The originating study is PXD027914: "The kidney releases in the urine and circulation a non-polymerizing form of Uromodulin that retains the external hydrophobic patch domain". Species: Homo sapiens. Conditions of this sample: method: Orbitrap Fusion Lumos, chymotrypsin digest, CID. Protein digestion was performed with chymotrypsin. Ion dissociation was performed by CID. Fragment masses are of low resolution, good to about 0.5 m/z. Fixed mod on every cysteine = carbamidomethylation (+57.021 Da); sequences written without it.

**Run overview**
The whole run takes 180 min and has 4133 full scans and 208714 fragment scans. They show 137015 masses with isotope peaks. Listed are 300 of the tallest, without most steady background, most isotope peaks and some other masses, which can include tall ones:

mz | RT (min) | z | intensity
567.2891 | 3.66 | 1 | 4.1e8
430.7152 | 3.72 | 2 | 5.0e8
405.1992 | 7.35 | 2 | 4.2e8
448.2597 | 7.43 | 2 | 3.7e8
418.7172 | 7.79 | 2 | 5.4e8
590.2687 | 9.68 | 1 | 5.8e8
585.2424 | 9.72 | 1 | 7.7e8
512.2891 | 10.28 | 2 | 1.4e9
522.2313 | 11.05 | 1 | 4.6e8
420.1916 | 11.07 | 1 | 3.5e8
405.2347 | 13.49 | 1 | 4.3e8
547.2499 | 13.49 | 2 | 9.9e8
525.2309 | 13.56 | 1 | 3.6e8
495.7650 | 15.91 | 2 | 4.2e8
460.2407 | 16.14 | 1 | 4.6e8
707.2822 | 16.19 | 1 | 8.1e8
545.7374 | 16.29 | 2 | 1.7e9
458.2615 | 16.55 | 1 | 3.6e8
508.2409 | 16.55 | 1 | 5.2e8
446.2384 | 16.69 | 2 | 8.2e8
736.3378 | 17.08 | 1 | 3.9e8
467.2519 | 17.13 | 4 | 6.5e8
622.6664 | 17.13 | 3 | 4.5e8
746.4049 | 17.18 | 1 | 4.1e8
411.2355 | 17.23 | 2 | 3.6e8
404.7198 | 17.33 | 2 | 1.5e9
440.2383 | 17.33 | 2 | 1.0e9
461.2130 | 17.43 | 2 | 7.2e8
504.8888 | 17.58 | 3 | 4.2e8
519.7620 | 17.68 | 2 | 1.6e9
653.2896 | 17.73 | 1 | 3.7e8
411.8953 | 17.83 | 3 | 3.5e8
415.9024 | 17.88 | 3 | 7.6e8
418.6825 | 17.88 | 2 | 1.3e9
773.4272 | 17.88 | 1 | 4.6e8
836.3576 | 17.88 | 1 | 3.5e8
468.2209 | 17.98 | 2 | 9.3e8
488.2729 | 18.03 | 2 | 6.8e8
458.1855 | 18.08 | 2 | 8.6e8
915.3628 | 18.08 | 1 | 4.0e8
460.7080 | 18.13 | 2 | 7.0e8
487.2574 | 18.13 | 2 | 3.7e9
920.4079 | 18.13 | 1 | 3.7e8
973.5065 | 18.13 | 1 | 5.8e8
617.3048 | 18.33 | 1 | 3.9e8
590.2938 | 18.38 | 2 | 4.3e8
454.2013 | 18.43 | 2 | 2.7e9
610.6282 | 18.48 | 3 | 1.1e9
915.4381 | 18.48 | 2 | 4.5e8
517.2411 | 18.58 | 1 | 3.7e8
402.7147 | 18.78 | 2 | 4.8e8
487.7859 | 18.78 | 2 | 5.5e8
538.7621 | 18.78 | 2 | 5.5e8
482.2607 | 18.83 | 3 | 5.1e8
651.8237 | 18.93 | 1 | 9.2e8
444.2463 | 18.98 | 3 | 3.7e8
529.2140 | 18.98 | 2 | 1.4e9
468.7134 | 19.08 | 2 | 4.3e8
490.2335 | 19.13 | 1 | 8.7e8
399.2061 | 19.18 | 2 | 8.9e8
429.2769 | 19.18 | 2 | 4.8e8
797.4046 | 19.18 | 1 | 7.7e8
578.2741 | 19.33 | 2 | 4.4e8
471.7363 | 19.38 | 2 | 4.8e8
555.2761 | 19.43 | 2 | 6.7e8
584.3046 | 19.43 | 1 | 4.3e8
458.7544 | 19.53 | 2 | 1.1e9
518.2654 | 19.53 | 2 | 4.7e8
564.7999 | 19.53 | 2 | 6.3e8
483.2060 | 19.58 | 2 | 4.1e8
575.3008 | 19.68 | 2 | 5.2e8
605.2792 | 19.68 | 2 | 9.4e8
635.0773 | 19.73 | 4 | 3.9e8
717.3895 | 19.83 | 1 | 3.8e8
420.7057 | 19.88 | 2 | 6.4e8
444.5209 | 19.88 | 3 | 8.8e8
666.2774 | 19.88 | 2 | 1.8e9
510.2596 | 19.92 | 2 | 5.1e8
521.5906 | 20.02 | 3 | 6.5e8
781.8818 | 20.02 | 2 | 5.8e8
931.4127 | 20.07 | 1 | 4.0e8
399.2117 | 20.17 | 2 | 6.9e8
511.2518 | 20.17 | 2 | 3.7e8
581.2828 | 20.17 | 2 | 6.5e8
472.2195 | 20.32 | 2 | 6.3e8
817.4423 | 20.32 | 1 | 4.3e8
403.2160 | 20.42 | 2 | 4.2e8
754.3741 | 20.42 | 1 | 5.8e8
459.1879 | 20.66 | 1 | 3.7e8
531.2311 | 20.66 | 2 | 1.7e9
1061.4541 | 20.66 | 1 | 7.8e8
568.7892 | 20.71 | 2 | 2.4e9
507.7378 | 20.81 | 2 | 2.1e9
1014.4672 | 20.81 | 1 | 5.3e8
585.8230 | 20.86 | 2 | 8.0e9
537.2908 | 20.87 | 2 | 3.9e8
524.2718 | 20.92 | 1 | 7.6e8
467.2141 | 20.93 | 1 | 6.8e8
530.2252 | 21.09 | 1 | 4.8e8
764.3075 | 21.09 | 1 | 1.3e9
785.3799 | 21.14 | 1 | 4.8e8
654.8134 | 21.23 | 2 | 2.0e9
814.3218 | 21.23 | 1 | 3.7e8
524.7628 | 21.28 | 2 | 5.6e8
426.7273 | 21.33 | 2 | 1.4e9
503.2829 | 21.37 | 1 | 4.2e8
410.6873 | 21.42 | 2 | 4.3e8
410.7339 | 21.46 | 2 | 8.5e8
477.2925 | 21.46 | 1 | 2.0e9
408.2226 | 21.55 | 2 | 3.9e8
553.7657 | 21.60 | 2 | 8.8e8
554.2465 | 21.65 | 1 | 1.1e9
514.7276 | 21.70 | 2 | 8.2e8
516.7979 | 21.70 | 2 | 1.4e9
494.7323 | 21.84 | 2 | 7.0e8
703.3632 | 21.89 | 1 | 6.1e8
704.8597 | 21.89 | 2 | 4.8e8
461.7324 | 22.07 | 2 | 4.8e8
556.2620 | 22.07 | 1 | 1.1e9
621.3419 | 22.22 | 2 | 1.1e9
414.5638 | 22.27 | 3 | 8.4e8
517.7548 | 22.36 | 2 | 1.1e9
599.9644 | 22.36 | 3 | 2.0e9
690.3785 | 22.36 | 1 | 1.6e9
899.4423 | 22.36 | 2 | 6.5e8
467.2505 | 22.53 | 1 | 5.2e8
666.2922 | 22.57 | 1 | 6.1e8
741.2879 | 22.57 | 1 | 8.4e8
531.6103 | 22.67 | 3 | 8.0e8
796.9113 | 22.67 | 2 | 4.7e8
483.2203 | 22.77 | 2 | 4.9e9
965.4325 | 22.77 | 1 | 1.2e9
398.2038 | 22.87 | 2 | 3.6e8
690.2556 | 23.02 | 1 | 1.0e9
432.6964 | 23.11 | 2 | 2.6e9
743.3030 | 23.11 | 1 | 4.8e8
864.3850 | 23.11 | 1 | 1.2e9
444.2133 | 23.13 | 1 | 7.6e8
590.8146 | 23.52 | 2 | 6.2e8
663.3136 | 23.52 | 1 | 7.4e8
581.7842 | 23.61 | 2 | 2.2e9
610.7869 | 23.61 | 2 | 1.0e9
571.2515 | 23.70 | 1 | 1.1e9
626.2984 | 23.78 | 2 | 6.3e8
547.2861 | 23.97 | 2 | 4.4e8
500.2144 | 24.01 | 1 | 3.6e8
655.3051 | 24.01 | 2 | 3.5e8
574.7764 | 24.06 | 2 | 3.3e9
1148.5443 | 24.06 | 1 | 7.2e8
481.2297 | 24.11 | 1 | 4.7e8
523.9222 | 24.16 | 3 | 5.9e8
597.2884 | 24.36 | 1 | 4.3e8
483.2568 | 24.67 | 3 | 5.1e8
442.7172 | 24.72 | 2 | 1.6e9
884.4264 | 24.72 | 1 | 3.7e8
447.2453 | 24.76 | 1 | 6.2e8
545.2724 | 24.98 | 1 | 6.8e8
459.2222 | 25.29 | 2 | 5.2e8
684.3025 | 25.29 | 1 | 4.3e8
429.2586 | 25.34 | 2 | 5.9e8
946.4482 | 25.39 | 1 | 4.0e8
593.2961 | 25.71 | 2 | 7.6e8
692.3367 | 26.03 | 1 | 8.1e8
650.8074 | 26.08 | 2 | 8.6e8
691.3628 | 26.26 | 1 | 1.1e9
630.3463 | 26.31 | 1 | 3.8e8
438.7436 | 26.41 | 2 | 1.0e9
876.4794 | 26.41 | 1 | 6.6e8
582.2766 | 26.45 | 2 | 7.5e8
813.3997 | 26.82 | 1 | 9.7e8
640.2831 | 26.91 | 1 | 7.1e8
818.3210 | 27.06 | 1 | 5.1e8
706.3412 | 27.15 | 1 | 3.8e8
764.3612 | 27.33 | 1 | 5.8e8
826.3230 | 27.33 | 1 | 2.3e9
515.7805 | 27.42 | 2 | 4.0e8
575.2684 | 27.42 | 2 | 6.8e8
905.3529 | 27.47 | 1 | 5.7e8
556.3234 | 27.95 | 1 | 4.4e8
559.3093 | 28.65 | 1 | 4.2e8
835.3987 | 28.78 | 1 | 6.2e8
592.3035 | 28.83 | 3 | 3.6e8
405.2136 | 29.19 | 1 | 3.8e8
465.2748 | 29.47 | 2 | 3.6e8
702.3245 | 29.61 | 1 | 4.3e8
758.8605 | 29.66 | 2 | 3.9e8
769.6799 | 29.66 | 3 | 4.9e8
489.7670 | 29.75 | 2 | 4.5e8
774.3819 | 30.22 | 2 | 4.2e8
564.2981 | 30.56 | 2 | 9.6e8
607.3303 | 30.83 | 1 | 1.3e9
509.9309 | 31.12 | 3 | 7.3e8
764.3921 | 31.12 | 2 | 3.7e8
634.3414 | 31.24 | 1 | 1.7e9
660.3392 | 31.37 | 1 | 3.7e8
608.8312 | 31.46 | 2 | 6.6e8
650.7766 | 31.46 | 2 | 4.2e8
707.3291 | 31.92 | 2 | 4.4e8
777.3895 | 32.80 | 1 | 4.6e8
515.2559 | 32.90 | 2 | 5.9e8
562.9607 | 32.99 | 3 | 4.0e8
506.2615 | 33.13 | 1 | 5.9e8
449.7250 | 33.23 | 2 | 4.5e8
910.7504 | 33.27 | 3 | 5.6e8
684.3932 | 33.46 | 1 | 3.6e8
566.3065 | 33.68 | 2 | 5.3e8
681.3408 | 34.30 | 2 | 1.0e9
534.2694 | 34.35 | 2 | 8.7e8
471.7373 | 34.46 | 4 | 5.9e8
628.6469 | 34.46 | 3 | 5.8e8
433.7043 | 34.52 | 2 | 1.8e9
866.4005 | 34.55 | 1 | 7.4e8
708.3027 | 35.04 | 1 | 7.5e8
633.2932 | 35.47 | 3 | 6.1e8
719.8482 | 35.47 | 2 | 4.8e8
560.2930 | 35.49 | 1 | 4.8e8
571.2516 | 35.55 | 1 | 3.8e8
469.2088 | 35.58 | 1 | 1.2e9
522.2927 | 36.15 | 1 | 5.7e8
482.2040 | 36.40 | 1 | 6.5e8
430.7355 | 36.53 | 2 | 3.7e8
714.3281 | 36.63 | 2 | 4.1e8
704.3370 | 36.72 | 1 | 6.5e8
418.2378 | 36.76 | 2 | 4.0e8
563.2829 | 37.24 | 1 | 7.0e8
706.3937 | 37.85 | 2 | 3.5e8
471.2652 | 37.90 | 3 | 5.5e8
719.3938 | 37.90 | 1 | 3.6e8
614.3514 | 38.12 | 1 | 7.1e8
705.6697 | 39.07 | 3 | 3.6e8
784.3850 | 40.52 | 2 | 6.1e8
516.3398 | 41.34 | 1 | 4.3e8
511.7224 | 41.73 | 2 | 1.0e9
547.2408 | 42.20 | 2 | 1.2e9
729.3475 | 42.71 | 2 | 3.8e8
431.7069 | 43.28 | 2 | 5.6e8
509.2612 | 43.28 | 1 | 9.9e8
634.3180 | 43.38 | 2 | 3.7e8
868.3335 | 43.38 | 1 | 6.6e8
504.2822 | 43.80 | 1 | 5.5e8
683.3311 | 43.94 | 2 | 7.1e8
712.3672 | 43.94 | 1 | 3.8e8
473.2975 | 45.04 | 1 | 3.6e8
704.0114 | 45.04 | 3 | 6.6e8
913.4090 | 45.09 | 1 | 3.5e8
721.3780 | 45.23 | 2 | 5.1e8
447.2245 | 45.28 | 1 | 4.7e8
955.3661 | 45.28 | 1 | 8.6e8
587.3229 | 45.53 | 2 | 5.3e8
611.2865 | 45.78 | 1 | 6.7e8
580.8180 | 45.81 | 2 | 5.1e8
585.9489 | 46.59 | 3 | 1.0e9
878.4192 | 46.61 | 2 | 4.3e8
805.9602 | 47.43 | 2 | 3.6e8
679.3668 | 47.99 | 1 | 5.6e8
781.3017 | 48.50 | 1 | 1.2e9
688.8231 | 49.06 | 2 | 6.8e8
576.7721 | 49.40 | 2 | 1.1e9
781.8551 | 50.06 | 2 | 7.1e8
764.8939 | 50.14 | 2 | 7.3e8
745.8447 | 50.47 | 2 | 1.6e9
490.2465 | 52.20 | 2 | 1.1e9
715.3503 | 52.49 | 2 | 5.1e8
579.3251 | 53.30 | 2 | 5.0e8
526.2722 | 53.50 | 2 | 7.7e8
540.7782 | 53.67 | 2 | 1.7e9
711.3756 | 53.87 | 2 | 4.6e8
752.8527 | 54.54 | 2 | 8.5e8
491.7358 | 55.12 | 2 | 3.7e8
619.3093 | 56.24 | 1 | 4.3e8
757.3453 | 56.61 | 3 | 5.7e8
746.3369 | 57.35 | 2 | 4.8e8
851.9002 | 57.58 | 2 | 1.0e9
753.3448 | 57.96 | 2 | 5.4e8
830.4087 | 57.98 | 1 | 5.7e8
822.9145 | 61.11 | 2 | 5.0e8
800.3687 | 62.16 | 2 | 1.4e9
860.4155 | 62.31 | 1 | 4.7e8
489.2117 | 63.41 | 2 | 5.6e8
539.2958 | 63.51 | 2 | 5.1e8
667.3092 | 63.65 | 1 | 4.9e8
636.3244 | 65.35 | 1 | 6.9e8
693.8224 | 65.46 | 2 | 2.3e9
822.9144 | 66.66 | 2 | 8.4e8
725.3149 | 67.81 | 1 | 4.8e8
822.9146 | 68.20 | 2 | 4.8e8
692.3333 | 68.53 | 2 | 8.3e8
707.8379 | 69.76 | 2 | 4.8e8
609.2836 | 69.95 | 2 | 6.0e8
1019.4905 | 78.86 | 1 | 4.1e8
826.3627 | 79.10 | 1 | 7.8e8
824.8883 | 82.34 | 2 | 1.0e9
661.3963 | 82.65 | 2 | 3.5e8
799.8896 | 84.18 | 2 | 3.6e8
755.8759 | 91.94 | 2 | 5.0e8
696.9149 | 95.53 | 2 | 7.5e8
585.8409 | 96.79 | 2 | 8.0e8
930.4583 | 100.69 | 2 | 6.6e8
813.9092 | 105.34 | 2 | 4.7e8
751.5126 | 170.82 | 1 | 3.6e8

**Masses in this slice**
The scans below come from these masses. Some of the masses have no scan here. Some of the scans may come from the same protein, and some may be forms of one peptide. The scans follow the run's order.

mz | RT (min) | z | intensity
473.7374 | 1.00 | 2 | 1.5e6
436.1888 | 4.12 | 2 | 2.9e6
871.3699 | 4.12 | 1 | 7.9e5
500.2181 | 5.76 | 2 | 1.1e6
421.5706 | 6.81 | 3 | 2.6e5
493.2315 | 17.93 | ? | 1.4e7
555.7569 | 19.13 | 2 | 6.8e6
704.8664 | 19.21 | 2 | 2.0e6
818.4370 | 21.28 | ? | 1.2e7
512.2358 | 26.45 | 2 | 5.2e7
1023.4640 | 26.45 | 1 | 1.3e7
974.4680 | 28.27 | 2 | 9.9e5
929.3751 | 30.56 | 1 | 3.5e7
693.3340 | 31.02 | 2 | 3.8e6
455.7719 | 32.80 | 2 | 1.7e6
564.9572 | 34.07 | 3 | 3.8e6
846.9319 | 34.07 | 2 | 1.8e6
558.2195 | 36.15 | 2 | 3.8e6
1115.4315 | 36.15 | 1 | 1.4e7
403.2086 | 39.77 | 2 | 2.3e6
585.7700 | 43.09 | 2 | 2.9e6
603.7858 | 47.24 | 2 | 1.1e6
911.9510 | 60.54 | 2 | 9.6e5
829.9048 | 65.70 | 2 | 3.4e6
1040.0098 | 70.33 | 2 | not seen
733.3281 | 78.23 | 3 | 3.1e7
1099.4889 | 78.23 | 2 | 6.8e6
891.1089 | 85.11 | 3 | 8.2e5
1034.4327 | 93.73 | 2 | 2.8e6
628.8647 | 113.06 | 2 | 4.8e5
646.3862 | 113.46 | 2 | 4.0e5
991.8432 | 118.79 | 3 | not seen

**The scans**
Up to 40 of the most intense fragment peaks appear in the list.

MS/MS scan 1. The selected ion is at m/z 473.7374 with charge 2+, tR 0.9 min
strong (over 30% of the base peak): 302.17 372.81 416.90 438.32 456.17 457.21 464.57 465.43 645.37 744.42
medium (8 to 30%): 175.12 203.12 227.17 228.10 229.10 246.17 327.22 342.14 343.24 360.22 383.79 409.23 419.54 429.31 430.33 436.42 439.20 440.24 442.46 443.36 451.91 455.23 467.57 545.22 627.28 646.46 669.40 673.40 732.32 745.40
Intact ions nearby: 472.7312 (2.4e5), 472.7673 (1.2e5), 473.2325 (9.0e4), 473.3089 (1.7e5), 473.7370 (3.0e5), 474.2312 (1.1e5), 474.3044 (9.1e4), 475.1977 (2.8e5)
Peak annotations: 175.12 a2+, 203.12 b2+, 246.17 a3+, 302.17 y3+, 372.81 y7++, 436.42 b8++, 438.32 y8++, 464.57 precursor-H2O++, 545.22 y5+, 627.28 b6-H2O+, 645.37 b6+, 646.46 b6+ isotope, 673.40 y6+, 744.42 y7+, 745.40 y7+ isotope
Best match: AMAKKDPEG (prob. 99%)

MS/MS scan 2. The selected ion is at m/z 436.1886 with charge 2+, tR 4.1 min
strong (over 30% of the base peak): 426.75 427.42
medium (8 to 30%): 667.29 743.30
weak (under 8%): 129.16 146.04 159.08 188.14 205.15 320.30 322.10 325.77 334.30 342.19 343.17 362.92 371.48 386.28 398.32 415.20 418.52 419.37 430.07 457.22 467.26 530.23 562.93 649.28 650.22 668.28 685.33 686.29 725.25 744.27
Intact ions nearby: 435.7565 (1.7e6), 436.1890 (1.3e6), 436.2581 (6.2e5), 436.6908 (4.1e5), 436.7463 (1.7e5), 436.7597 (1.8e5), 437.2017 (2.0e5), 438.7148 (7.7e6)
Peak annotations: 159.08 imm. W, 188.14 y1-NH3+, 205.15 y1+, 342.19 y2+, 415.20 b4+, 427.42 precursor-H2O++, 457.22 y3+, 530.23 b5+, 649.28 b6-H2O+, 650.22 b6-NH3+, 667.29 b6+, 743.30 y6+, 744.27 y6+ isotope
Best match: KGNDDHW (prob. 99%)

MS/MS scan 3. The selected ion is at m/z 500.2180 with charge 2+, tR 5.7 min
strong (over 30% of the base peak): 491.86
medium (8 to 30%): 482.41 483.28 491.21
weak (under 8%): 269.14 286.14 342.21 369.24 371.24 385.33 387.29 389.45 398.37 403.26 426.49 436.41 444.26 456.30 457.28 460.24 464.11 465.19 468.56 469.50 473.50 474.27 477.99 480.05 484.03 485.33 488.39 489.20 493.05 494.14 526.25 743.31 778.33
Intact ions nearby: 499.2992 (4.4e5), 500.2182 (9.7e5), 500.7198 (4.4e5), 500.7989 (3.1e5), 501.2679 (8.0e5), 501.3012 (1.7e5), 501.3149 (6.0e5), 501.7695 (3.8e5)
Peak annotations: 457.28 y3+, 491.21 precursor-H2O++, 743.31 y6+
Best match: QKGNDDHW (prob. 95%)

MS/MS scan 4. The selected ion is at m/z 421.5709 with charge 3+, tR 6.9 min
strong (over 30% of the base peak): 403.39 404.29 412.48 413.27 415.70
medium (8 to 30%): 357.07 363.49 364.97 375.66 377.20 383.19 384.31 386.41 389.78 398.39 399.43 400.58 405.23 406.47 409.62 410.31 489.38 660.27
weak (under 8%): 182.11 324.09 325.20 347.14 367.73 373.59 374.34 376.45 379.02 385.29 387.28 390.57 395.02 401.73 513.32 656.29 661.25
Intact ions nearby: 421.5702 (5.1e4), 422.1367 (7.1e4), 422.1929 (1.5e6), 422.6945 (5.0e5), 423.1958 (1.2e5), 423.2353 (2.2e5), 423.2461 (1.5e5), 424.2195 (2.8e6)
Peak annotations: 374.34 y3+, 375.66 y6++, 384.31 b3+, 415.70 precursor-H2O+++, 489.38 y4+, 513.32 b4+
Best match: RVKENFDKAR (prob. 50%)

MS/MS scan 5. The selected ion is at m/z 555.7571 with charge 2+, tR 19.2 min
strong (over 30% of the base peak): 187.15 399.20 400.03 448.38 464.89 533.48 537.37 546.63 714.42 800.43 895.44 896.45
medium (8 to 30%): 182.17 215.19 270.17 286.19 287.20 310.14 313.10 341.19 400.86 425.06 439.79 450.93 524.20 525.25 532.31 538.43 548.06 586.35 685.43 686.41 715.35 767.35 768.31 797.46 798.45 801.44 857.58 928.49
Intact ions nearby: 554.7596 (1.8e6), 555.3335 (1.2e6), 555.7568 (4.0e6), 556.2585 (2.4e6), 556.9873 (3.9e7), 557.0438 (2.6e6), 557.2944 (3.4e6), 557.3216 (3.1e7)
Peak annotations: none made
Best match: unidentified

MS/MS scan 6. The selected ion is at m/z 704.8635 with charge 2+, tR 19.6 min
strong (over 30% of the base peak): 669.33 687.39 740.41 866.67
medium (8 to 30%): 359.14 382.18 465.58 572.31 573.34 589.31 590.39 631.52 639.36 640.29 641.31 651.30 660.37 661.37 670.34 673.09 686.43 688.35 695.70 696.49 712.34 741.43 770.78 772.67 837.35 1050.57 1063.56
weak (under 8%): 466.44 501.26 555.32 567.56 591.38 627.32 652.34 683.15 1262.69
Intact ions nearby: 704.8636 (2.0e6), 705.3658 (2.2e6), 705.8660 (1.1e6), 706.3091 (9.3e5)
Peak annotations: 359.14 b3+, 555.32 y5-NH3+, 572.31 y5+, 627.32 b6+, 651.30 y6-H2O+, 669.33 y6+, 670.34 y6+ isotope, 695.70 precursor-H2O++, 712.34 a7+, 740.41 b7+, 741.43 b7+ isotope, 837.35 b8+, 1050.57 y10+, 1063.56 b10+, 1262.69 b12+
Best match: SRDPNGLPPEAQK (prob. 99%)

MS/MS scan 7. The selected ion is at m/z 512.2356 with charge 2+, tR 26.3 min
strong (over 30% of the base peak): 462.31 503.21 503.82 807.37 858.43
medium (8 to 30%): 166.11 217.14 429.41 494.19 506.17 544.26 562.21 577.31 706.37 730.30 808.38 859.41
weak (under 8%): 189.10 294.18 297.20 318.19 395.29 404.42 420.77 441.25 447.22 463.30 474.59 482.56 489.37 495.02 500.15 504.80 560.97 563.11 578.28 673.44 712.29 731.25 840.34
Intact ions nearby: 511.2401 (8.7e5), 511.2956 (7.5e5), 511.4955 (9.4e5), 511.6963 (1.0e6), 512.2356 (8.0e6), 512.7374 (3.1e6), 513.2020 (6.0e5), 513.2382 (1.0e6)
Peak annotations: 166.11 y1+, 189.10 a2+, 217.14 b2+, 294.18 y2+, 318.19 b3+, 404.42 y7++, 447.22 b4+, 462.31 y4+, 463.30 y4+ isotope, 503.21 precursor-H2O++, 544.26 b5-H2O+, 562.21 b5+, 563.11 b5+ isotope, 577.31 y5+, 578.28 y5+ isotope, 706.37 y6+, 712.29 b7-H2O+, 730.30 b7+, 731.25 b7+ isotope, 807.37 y7+, 808.38 y7+ isotope, 840.34 b8-H2O+, 858.43 b8+, 859.41 b8+ isotope
Best match: TDTEDPAKF (prob. 99%)

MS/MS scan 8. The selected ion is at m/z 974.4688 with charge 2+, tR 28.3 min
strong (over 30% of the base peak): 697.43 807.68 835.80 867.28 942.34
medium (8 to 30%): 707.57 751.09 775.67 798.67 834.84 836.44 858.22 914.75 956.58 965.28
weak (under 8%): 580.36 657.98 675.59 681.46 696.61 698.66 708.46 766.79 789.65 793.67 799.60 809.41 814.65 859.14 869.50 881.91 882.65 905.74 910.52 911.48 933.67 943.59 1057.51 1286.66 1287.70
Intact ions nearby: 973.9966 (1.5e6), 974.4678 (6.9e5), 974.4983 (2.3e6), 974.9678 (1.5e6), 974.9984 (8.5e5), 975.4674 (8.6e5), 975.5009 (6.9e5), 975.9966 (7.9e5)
Peak annotations: none made
Best match: no peptide assigned

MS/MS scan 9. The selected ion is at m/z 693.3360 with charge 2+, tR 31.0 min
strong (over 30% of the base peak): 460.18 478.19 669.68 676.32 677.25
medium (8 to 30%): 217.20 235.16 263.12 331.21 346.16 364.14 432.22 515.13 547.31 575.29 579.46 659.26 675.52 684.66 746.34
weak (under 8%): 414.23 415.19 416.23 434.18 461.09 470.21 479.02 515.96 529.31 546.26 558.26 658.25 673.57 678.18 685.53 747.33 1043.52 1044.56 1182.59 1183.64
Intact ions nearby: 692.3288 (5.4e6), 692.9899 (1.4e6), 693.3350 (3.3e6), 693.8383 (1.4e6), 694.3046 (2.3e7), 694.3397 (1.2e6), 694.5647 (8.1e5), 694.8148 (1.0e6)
Peak annotations: 414.23 y8-H2O++, 579.46 y11++, 684.66 precursor-H2O++, 746.34 y7+, 747.33 y7+ isotope, 1043.52 y10+, 1182.59 b11+
Best match: IDNPTVDDRGVGQ (prob. 50%); alternatively MAKEMSEFLSRG (prob. 20%)
The fragments do not clearly separate these candidates.

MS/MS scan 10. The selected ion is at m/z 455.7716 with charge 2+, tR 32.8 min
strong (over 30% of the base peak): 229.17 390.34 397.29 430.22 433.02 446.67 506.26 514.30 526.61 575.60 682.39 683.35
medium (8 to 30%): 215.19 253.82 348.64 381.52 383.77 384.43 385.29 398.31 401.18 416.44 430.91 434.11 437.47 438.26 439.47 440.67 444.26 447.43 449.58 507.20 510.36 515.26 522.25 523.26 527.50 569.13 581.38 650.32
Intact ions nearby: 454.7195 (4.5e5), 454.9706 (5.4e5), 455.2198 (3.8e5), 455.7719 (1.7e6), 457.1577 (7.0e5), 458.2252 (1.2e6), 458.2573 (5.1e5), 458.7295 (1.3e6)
Peak annotations: 229.17 y2+, 385.29 y3+, 390.34 b7++, 397.29 b4+, 398.31 b4+ isotope, 446.67 precursor-H2O++, 514.30 y4+, 515.26 y4+ isotope, 682.39 b6+, 683.35 b6+ isotope
Best match: VSIPERPL (prob. 35%)

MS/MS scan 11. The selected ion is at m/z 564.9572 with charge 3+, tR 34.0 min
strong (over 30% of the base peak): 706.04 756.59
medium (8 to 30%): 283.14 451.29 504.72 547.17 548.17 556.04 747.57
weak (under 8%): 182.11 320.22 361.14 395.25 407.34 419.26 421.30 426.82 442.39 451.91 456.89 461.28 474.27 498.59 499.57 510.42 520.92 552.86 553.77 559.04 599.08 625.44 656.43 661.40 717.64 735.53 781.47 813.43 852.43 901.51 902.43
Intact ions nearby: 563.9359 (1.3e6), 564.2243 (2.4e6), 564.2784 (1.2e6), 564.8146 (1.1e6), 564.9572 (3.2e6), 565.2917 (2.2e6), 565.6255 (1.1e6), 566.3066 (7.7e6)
Peak annotations: 182.11 y1+, 283.14 y2+, 421.30 b8++, 426.82 y7++, 456.89 b9++, 504.72 b14+++, 520.92 b10++, 548.17 y9++, 706.04 b13++, 747.57 b14-H2O++, 756.59 b14++, 852.43 y7+
Best match: IGNKADLEAQRDVTY (prob. 99%)

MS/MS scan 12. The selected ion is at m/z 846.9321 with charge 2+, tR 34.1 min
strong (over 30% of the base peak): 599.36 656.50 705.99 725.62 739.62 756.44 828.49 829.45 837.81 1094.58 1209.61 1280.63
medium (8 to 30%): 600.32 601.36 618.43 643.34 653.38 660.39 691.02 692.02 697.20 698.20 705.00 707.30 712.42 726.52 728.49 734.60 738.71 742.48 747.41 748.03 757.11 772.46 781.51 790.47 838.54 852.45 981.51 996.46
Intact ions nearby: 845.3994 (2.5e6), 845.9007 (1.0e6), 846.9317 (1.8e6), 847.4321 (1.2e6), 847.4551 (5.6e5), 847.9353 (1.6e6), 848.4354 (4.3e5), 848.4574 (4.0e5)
Same neutral mass as scan 11, in a different charge state and at about the same time. The peaks in common include that scan's b13++, b14++ and y7+.
Peak annotations: 599.36 b6+, 600.32 b6+ isotope, 653.38 y5+, 656.50 b12++, 705.00 y12++, 705.99 b13++, 712.42 b7+, 756.44 b14++, 781.51 y6+, 790.47 y14++, 837.81 precursor-H2O++, 852.45 y7+, 981.51 y8+, 1094.58 y9+, 1209.61 y10+, 1280.63 y11+
Best match: IGNKADLEAQRDVTY (prob. 99%)

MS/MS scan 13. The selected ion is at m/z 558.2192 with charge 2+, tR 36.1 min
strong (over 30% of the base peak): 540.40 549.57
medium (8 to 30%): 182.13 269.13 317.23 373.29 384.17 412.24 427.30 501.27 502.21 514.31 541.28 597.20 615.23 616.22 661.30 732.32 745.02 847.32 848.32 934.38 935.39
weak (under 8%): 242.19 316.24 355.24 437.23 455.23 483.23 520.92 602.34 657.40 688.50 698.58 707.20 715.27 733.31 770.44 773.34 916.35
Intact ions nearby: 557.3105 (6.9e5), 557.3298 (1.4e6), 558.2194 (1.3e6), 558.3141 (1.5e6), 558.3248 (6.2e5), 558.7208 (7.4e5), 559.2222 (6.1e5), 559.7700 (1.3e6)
Peak annotations: 182.13 y1+, 269.13 y2+, 384.17 y3+, 437.23 y4-H2O+, 455.23 y4+, 483.23 b5-H2O+, 501.27 b5+, 502.21 b5+ isotope, 549.57 precursor-H2O++, 597.20 y5-H2O+, 615.23 y5+, 616.22 y5+ isotope, 661.30 b6+, 715.27 b7-NH3+, 732.32 b7+, 733.31 b7+ isotope, 773.34 y7+, 847.32 b8+, 848.32 b8+ isotope, 916.35 b9-H2O+, 934.38 b9+, 935.39 b9+ isotope
Best match: NLDGTCADSY (prob. 99%)

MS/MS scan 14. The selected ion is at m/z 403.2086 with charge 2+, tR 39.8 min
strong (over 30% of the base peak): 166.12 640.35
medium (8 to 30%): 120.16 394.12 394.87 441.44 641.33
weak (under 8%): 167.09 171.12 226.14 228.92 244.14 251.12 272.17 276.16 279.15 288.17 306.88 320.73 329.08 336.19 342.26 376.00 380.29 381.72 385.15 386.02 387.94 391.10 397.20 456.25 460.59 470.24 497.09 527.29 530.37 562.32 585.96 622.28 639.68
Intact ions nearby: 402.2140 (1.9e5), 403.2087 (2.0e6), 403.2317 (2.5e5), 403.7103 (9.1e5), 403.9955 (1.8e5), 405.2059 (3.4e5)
Peak annotations: 120.16 imm. F, 166.12 y1+, 244.14 b2+, 336.19 y3+, 394.12 precursor-H2O++, 470.24 b4+, 527.29 b5+, 562.32 y5+, 640.35 b6+, 641.33 b6+ isotope
Best match: KDPEGLF (prob. 98%)

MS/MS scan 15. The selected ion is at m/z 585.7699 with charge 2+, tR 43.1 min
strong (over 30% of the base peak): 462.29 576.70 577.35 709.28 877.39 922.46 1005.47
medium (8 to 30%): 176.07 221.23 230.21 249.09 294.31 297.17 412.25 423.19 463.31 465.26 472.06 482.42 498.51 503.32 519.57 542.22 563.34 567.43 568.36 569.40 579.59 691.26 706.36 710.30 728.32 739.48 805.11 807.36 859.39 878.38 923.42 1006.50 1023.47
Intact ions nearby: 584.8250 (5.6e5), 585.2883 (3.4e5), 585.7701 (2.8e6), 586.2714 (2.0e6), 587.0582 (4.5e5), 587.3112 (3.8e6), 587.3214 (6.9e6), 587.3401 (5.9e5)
Compared with scan 7, this peptide measures about 147.07 Da heavier. Shared peaks include scan 7's y2+, y4+, y5+, y6+ and y7+. Shifted by that mass: that scan's b3+ to 465.26 (b4+ here), b5+ to 709.28 (b6+ here), b7+ to 877.39 (b8+ here), b8+ to 1005.47 (b9+ here).
Peak annotations: 221.23 a2+, 249.09 b2+, 294.31 y2+, 462.29 y4+, 463.31 y4+ isotope, 465.26 b4+, 503.32 b9++ or y9-H2O++, 576.70 precursor-H2O++, 577.35 y5+, 691.26 b6-H2O+, 706.36 y6+, 709.28 b6+, 710.30 b6+ isotope, 807.36 y7+, 859.39 b8-H2O+, 877.39 b8+, 878.38 b8+ isotope, 922.46 y8+, 923.42 y8+ isotope, 1005.47 b9+, 1023.47 y9+
Best match: FTDTEDPAKF (prob. 99%)

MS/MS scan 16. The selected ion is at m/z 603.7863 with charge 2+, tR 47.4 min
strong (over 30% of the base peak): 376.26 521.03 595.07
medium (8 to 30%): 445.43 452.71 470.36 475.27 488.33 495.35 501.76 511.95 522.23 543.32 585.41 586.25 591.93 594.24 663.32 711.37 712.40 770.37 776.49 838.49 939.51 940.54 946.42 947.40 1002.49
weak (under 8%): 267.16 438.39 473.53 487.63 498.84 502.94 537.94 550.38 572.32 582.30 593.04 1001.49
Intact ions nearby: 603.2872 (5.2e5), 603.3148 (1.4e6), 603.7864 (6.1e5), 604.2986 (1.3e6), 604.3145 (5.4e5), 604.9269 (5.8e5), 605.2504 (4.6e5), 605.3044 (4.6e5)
Peak annotations: 595.07 precursor-H2O++
Best match: NIVGGEDGEGIF (prob. 30%); alternatively QMFHTSVPM(ox)L (prob. 20%)
The fragments do not clearly separate these candidates.

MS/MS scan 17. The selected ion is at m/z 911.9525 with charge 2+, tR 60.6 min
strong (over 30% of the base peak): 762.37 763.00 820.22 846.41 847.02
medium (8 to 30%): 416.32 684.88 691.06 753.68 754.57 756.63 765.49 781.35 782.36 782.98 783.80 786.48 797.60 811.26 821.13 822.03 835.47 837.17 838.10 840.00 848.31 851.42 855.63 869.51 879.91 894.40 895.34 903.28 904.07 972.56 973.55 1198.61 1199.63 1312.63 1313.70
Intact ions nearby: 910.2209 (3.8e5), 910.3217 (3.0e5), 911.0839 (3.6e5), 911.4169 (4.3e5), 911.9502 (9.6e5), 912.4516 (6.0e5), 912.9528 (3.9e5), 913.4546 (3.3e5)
Peak annotations: 416.32 y4+, 762.37 y15++, 786.48 y7+, 820.22 y16++, 846.41 b17++ or y17-H2O++, 851.42 b9+, 855.63 y17++, 903.28 precursor-H2O++, 972.56 y9+, 973.55 y9+ isotope, 1198.61 y11+, 1199.63 y11+ isotope, 1312.63 y13+, 1313.70 y13+ isotope
Best match: LADPNGGPEGEEQIRGAL (prob. 99%)

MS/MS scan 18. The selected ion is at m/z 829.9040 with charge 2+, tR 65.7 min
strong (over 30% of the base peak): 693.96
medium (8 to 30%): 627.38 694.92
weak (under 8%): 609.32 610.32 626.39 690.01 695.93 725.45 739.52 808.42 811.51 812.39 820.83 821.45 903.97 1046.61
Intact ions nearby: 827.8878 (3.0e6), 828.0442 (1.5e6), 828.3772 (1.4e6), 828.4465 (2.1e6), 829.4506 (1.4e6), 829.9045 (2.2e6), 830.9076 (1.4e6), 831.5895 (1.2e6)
Peak annotations: none made
Best match: no confident match

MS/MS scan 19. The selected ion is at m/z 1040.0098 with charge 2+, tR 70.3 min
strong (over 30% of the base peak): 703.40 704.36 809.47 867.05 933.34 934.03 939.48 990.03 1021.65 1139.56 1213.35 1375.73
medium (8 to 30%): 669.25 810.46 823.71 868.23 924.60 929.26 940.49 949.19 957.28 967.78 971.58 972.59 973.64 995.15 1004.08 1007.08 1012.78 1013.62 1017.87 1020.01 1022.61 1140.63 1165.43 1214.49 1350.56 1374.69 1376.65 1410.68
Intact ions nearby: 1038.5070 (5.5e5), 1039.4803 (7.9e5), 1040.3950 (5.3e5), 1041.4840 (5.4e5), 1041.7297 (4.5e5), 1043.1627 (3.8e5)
Peak annotations: none made
Best match: unassigned

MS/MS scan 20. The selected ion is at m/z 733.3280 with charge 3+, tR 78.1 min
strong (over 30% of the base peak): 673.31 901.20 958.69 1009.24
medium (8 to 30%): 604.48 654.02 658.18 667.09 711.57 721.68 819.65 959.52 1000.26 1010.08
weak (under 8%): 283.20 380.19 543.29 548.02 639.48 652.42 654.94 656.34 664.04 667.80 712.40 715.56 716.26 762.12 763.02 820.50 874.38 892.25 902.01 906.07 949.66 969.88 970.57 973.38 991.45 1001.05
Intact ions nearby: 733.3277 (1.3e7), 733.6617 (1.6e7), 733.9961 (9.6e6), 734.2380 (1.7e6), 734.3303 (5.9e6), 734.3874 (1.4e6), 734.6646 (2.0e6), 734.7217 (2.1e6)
Peak annotations: 283.20 y2+, 380.19 y3-H2O+, 543.29 y4-H2O+, 548.02 b9++, 604.48 b10++, 654.02 b11++, 656.34 b6+, 658.18 y5-H2O+, 667.09 b17-H2O+++, 673.31 b17+++, 711.57 b12++, 762.12 b13++, 819.65 b14++, 874.38 y7-H2O+, 892.25 y7+, 901.20 b15++, 958.69 b16++, 973.38 y8-H2O+, 991.45 y8+, 1009.24 b17++
Best match: LQKGNDDHWIVDTDYDTY (prob. 99%)

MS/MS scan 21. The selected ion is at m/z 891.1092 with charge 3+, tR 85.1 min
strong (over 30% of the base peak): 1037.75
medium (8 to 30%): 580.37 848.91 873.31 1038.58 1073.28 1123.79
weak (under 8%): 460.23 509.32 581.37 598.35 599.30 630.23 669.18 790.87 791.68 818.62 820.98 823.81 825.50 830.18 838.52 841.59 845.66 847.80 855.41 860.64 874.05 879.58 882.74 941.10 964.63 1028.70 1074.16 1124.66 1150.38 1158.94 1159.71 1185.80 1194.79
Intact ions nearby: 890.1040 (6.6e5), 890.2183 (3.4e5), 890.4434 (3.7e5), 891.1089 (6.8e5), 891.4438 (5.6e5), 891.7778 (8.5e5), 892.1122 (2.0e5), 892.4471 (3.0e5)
Peak annotations: 509.32 b6-H2O+, 580.37 b7-H2O+, 581.37 b7-H2O+ isotope, 598.35 b7+, 1037.75 y18++, 1073.28 y19++, 1123.79 y20++, 1194.79 y22++
Best match: LAVAATAPPDAPNREEVFDERAANF (prob. 90%)

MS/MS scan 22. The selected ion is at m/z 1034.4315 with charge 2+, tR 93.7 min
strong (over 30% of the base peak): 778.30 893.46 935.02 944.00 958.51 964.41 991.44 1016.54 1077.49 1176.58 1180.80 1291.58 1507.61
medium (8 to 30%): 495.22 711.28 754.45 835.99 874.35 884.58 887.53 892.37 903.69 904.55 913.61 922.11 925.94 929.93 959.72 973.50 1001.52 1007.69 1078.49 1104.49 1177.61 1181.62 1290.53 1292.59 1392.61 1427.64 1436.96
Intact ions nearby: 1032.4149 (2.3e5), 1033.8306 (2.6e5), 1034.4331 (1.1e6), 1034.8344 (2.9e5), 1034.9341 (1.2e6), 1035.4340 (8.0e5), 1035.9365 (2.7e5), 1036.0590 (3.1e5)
Against scan 20, the neutral mass is about 130.11 Da lighter. Shared peaks include scan 20's y7+ and y8+. Moved by the same mass, divided by the ion's charge: that scan's b14++ to 754.45 (b13++ here), b15++ to 835.99 (b14++ here), b16++ to 893.46 (b15++ here), b17++ to 944.00 (b16++ here).
Peak annotations: 754.45 b13++, 778.30 b7+, 835.99 b14++, 874.35 y7-H2O+, 892.37 y7+, 893.46 b15++, 944.00 b16++, 964.41 b8+, 991.44 y8+, 1077.49 b9+, 1078.49 b9+ isotope, 1104.49 y9+, 1176.58 b10+, 1177.61 b10+ isotope, 1290.53 y10+, 1291.58 b11+, 1292.59 b11+ isotope, 1392.61 b12+, 1427.64 y11+, 1507.61 b13+
Best match: (pyro)-QKGNDDHWIVDTDYDTY (prob. 99%)

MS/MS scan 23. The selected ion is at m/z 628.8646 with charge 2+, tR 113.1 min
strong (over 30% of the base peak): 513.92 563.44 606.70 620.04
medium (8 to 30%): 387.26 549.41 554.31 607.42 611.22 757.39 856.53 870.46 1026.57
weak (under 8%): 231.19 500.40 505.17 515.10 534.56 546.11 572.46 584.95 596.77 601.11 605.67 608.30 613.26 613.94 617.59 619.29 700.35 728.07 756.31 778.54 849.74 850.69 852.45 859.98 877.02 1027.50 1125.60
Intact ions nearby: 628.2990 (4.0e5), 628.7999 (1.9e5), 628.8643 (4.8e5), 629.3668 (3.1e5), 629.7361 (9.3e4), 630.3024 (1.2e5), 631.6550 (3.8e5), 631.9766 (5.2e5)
Peak annotations: 231.19 y2+, 387.26 y3+, 500.40 y4+, 513.92 b9++, 554.31 b10-H2O++, 563.44 b10++, 620.04 precursor-H2O++, 757.39 b7+, 852.45 b8-H2O+, 856.53 y7+, 870.46 b8+, 1026.57 b9+, 1027.50 b9+ isotope, 1125.60 b10+
Best match: SAEINEIIRVL (prob. 98%)

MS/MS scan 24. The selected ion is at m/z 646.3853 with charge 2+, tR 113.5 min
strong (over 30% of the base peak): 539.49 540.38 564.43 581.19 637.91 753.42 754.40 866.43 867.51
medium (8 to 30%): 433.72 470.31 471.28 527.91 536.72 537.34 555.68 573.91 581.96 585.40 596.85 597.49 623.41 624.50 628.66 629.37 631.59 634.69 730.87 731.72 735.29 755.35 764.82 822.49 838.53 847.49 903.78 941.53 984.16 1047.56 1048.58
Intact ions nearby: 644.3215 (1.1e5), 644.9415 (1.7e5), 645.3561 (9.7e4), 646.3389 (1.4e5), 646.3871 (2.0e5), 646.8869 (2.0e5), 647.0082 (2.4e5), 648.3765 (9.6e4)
Peak annotations: 470.31 y4+, 539.49 b5+, 540.38 b5+ isotope, 753.42 y7+, 822.49 b8+, 1047.56 b10+
Best match: VVVLQPDAPQIL (prob. 90%)

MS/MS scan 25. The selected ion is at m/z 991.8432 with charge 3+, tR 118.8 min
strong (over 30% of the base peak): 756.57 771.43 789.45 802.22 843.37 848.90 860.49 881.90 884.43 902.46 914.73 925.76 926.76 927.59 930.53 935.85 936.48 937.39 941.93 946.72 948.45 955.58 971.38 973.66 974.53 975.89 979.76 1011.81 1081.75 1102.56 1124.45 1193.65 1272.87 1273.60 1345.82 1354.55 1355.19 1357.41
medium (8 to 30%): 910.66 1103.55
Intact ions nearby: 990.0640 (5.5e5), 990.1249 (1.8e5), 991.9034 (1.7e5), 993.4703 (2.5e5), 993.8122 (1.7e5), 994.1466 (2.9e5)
Peak annotations: 756.57 b14++, 935.85 b17++, 1081.75 b20++, 1102.56 y10+, 1103.55 y10+ isotope, 1273.60 y22++, 1357.41 b25++
Best match: GAVAKVREAFQPQEPDFPPPPPDLEQL as its M+1 isotope (prob. 60%)

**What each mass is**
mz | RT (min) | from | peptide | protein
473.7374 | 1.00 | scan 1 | AMAKKDPEG | RBP4
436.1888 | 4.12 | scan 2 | KGNDDHW | RBP4
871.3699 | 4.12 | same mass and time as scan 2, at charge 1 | KGNDDHW | RBP4
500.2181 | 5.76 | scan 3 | QKGNDDHW | RBP4
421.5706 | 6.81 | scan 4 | RVKENFDKAR (uncertain) | RBP4, if the peptide is right
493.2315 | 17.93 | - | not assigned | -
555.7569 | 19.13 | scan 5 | not assigned | -
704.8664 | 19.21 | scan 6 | SRDPNGLPPEAQK | RBP4
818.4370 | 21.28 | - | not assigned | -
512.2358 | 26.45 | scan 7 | TDTEDPAKF | RBP4
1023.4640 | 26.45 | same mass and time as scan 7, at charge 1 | TDTEDPAKF | RBP4
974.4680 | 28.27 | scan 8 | not assigned | -
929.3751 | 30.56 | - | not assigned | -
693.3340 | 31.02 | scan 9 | IDNPTVDDRGVGQ (uncertain) | VCL, if the peptide is right
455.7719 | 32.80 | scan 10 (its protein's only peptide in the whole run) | VSIPERPL (only a guess) | SLC45A1, if the peptide is right (rests on one peptide)
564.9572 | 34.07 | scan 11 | IGNKADLEAQRDVTY | RAB14
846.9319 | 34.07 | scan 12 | IGNKADLEAQRDVTY | RAB14
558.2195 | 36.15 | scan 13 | NLDGTCADSY | RBP4
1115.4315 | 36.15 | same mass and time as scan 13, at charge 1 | NLDGTCADSY | RBP4
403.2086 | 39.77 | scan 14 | KDPEGLF | RBP4
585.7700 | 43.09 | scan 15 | FTDTEDPAKF | RBP4
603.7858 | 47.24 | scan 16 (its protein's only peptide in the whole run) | NIVGGEDGEGIF (only a guess) | DLG2 (or a close relative), if the peptide is right (rests on one peptide)
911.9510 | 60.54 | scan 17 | LADPNGGPEGEEQIRGAL | VCL
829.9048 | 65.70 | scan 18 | not assigned | -
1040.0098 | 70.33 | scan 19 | not assigned | -
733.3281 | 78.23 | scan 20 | LQKGNDDHWIVDTDYDTY | RBP4
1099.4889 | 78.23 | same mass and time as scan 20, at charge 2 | LQKGNDDHWIVDTDYDTY | RBP4
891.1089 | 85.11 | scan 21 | LAVAATAPPDAPNREEVFDERAANF | VCL
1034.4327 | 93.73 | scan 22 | (pyro)-QKGNDDHWIVDTDYDTY | RBP4
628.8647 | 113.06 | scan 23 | SAEINEIIRVL | VCL
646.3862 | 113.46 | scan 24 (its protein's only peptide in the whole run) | VVVLQPDAPQIL | CLSTN3 (rests on one peptide)
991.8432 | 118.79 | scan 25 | GAVAKVREAFQPQEPDFPPPPPDLEQL as its M+1 isotope (uncertain) | VCL, if the peptide is right

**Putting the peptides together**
- Scans 1, 2, 3, 6, 7, 13, 14, 15, 20 and 22: 10 peptides of Retinol-binding protein 4 (RBP4, P02753). These scans cover residues 44-54, 95-104, 115-132, 142-151 and 156-168 of its 201 residues. Scan 4 may belong here too.
- Scans 17, 21 and 23: 3 peptides of Vinculin (VCL, P18206). These scans cover residues 238-248, 395-412 and 609-633 of its 1134 residues. Scans 9 and 25 may belong here too.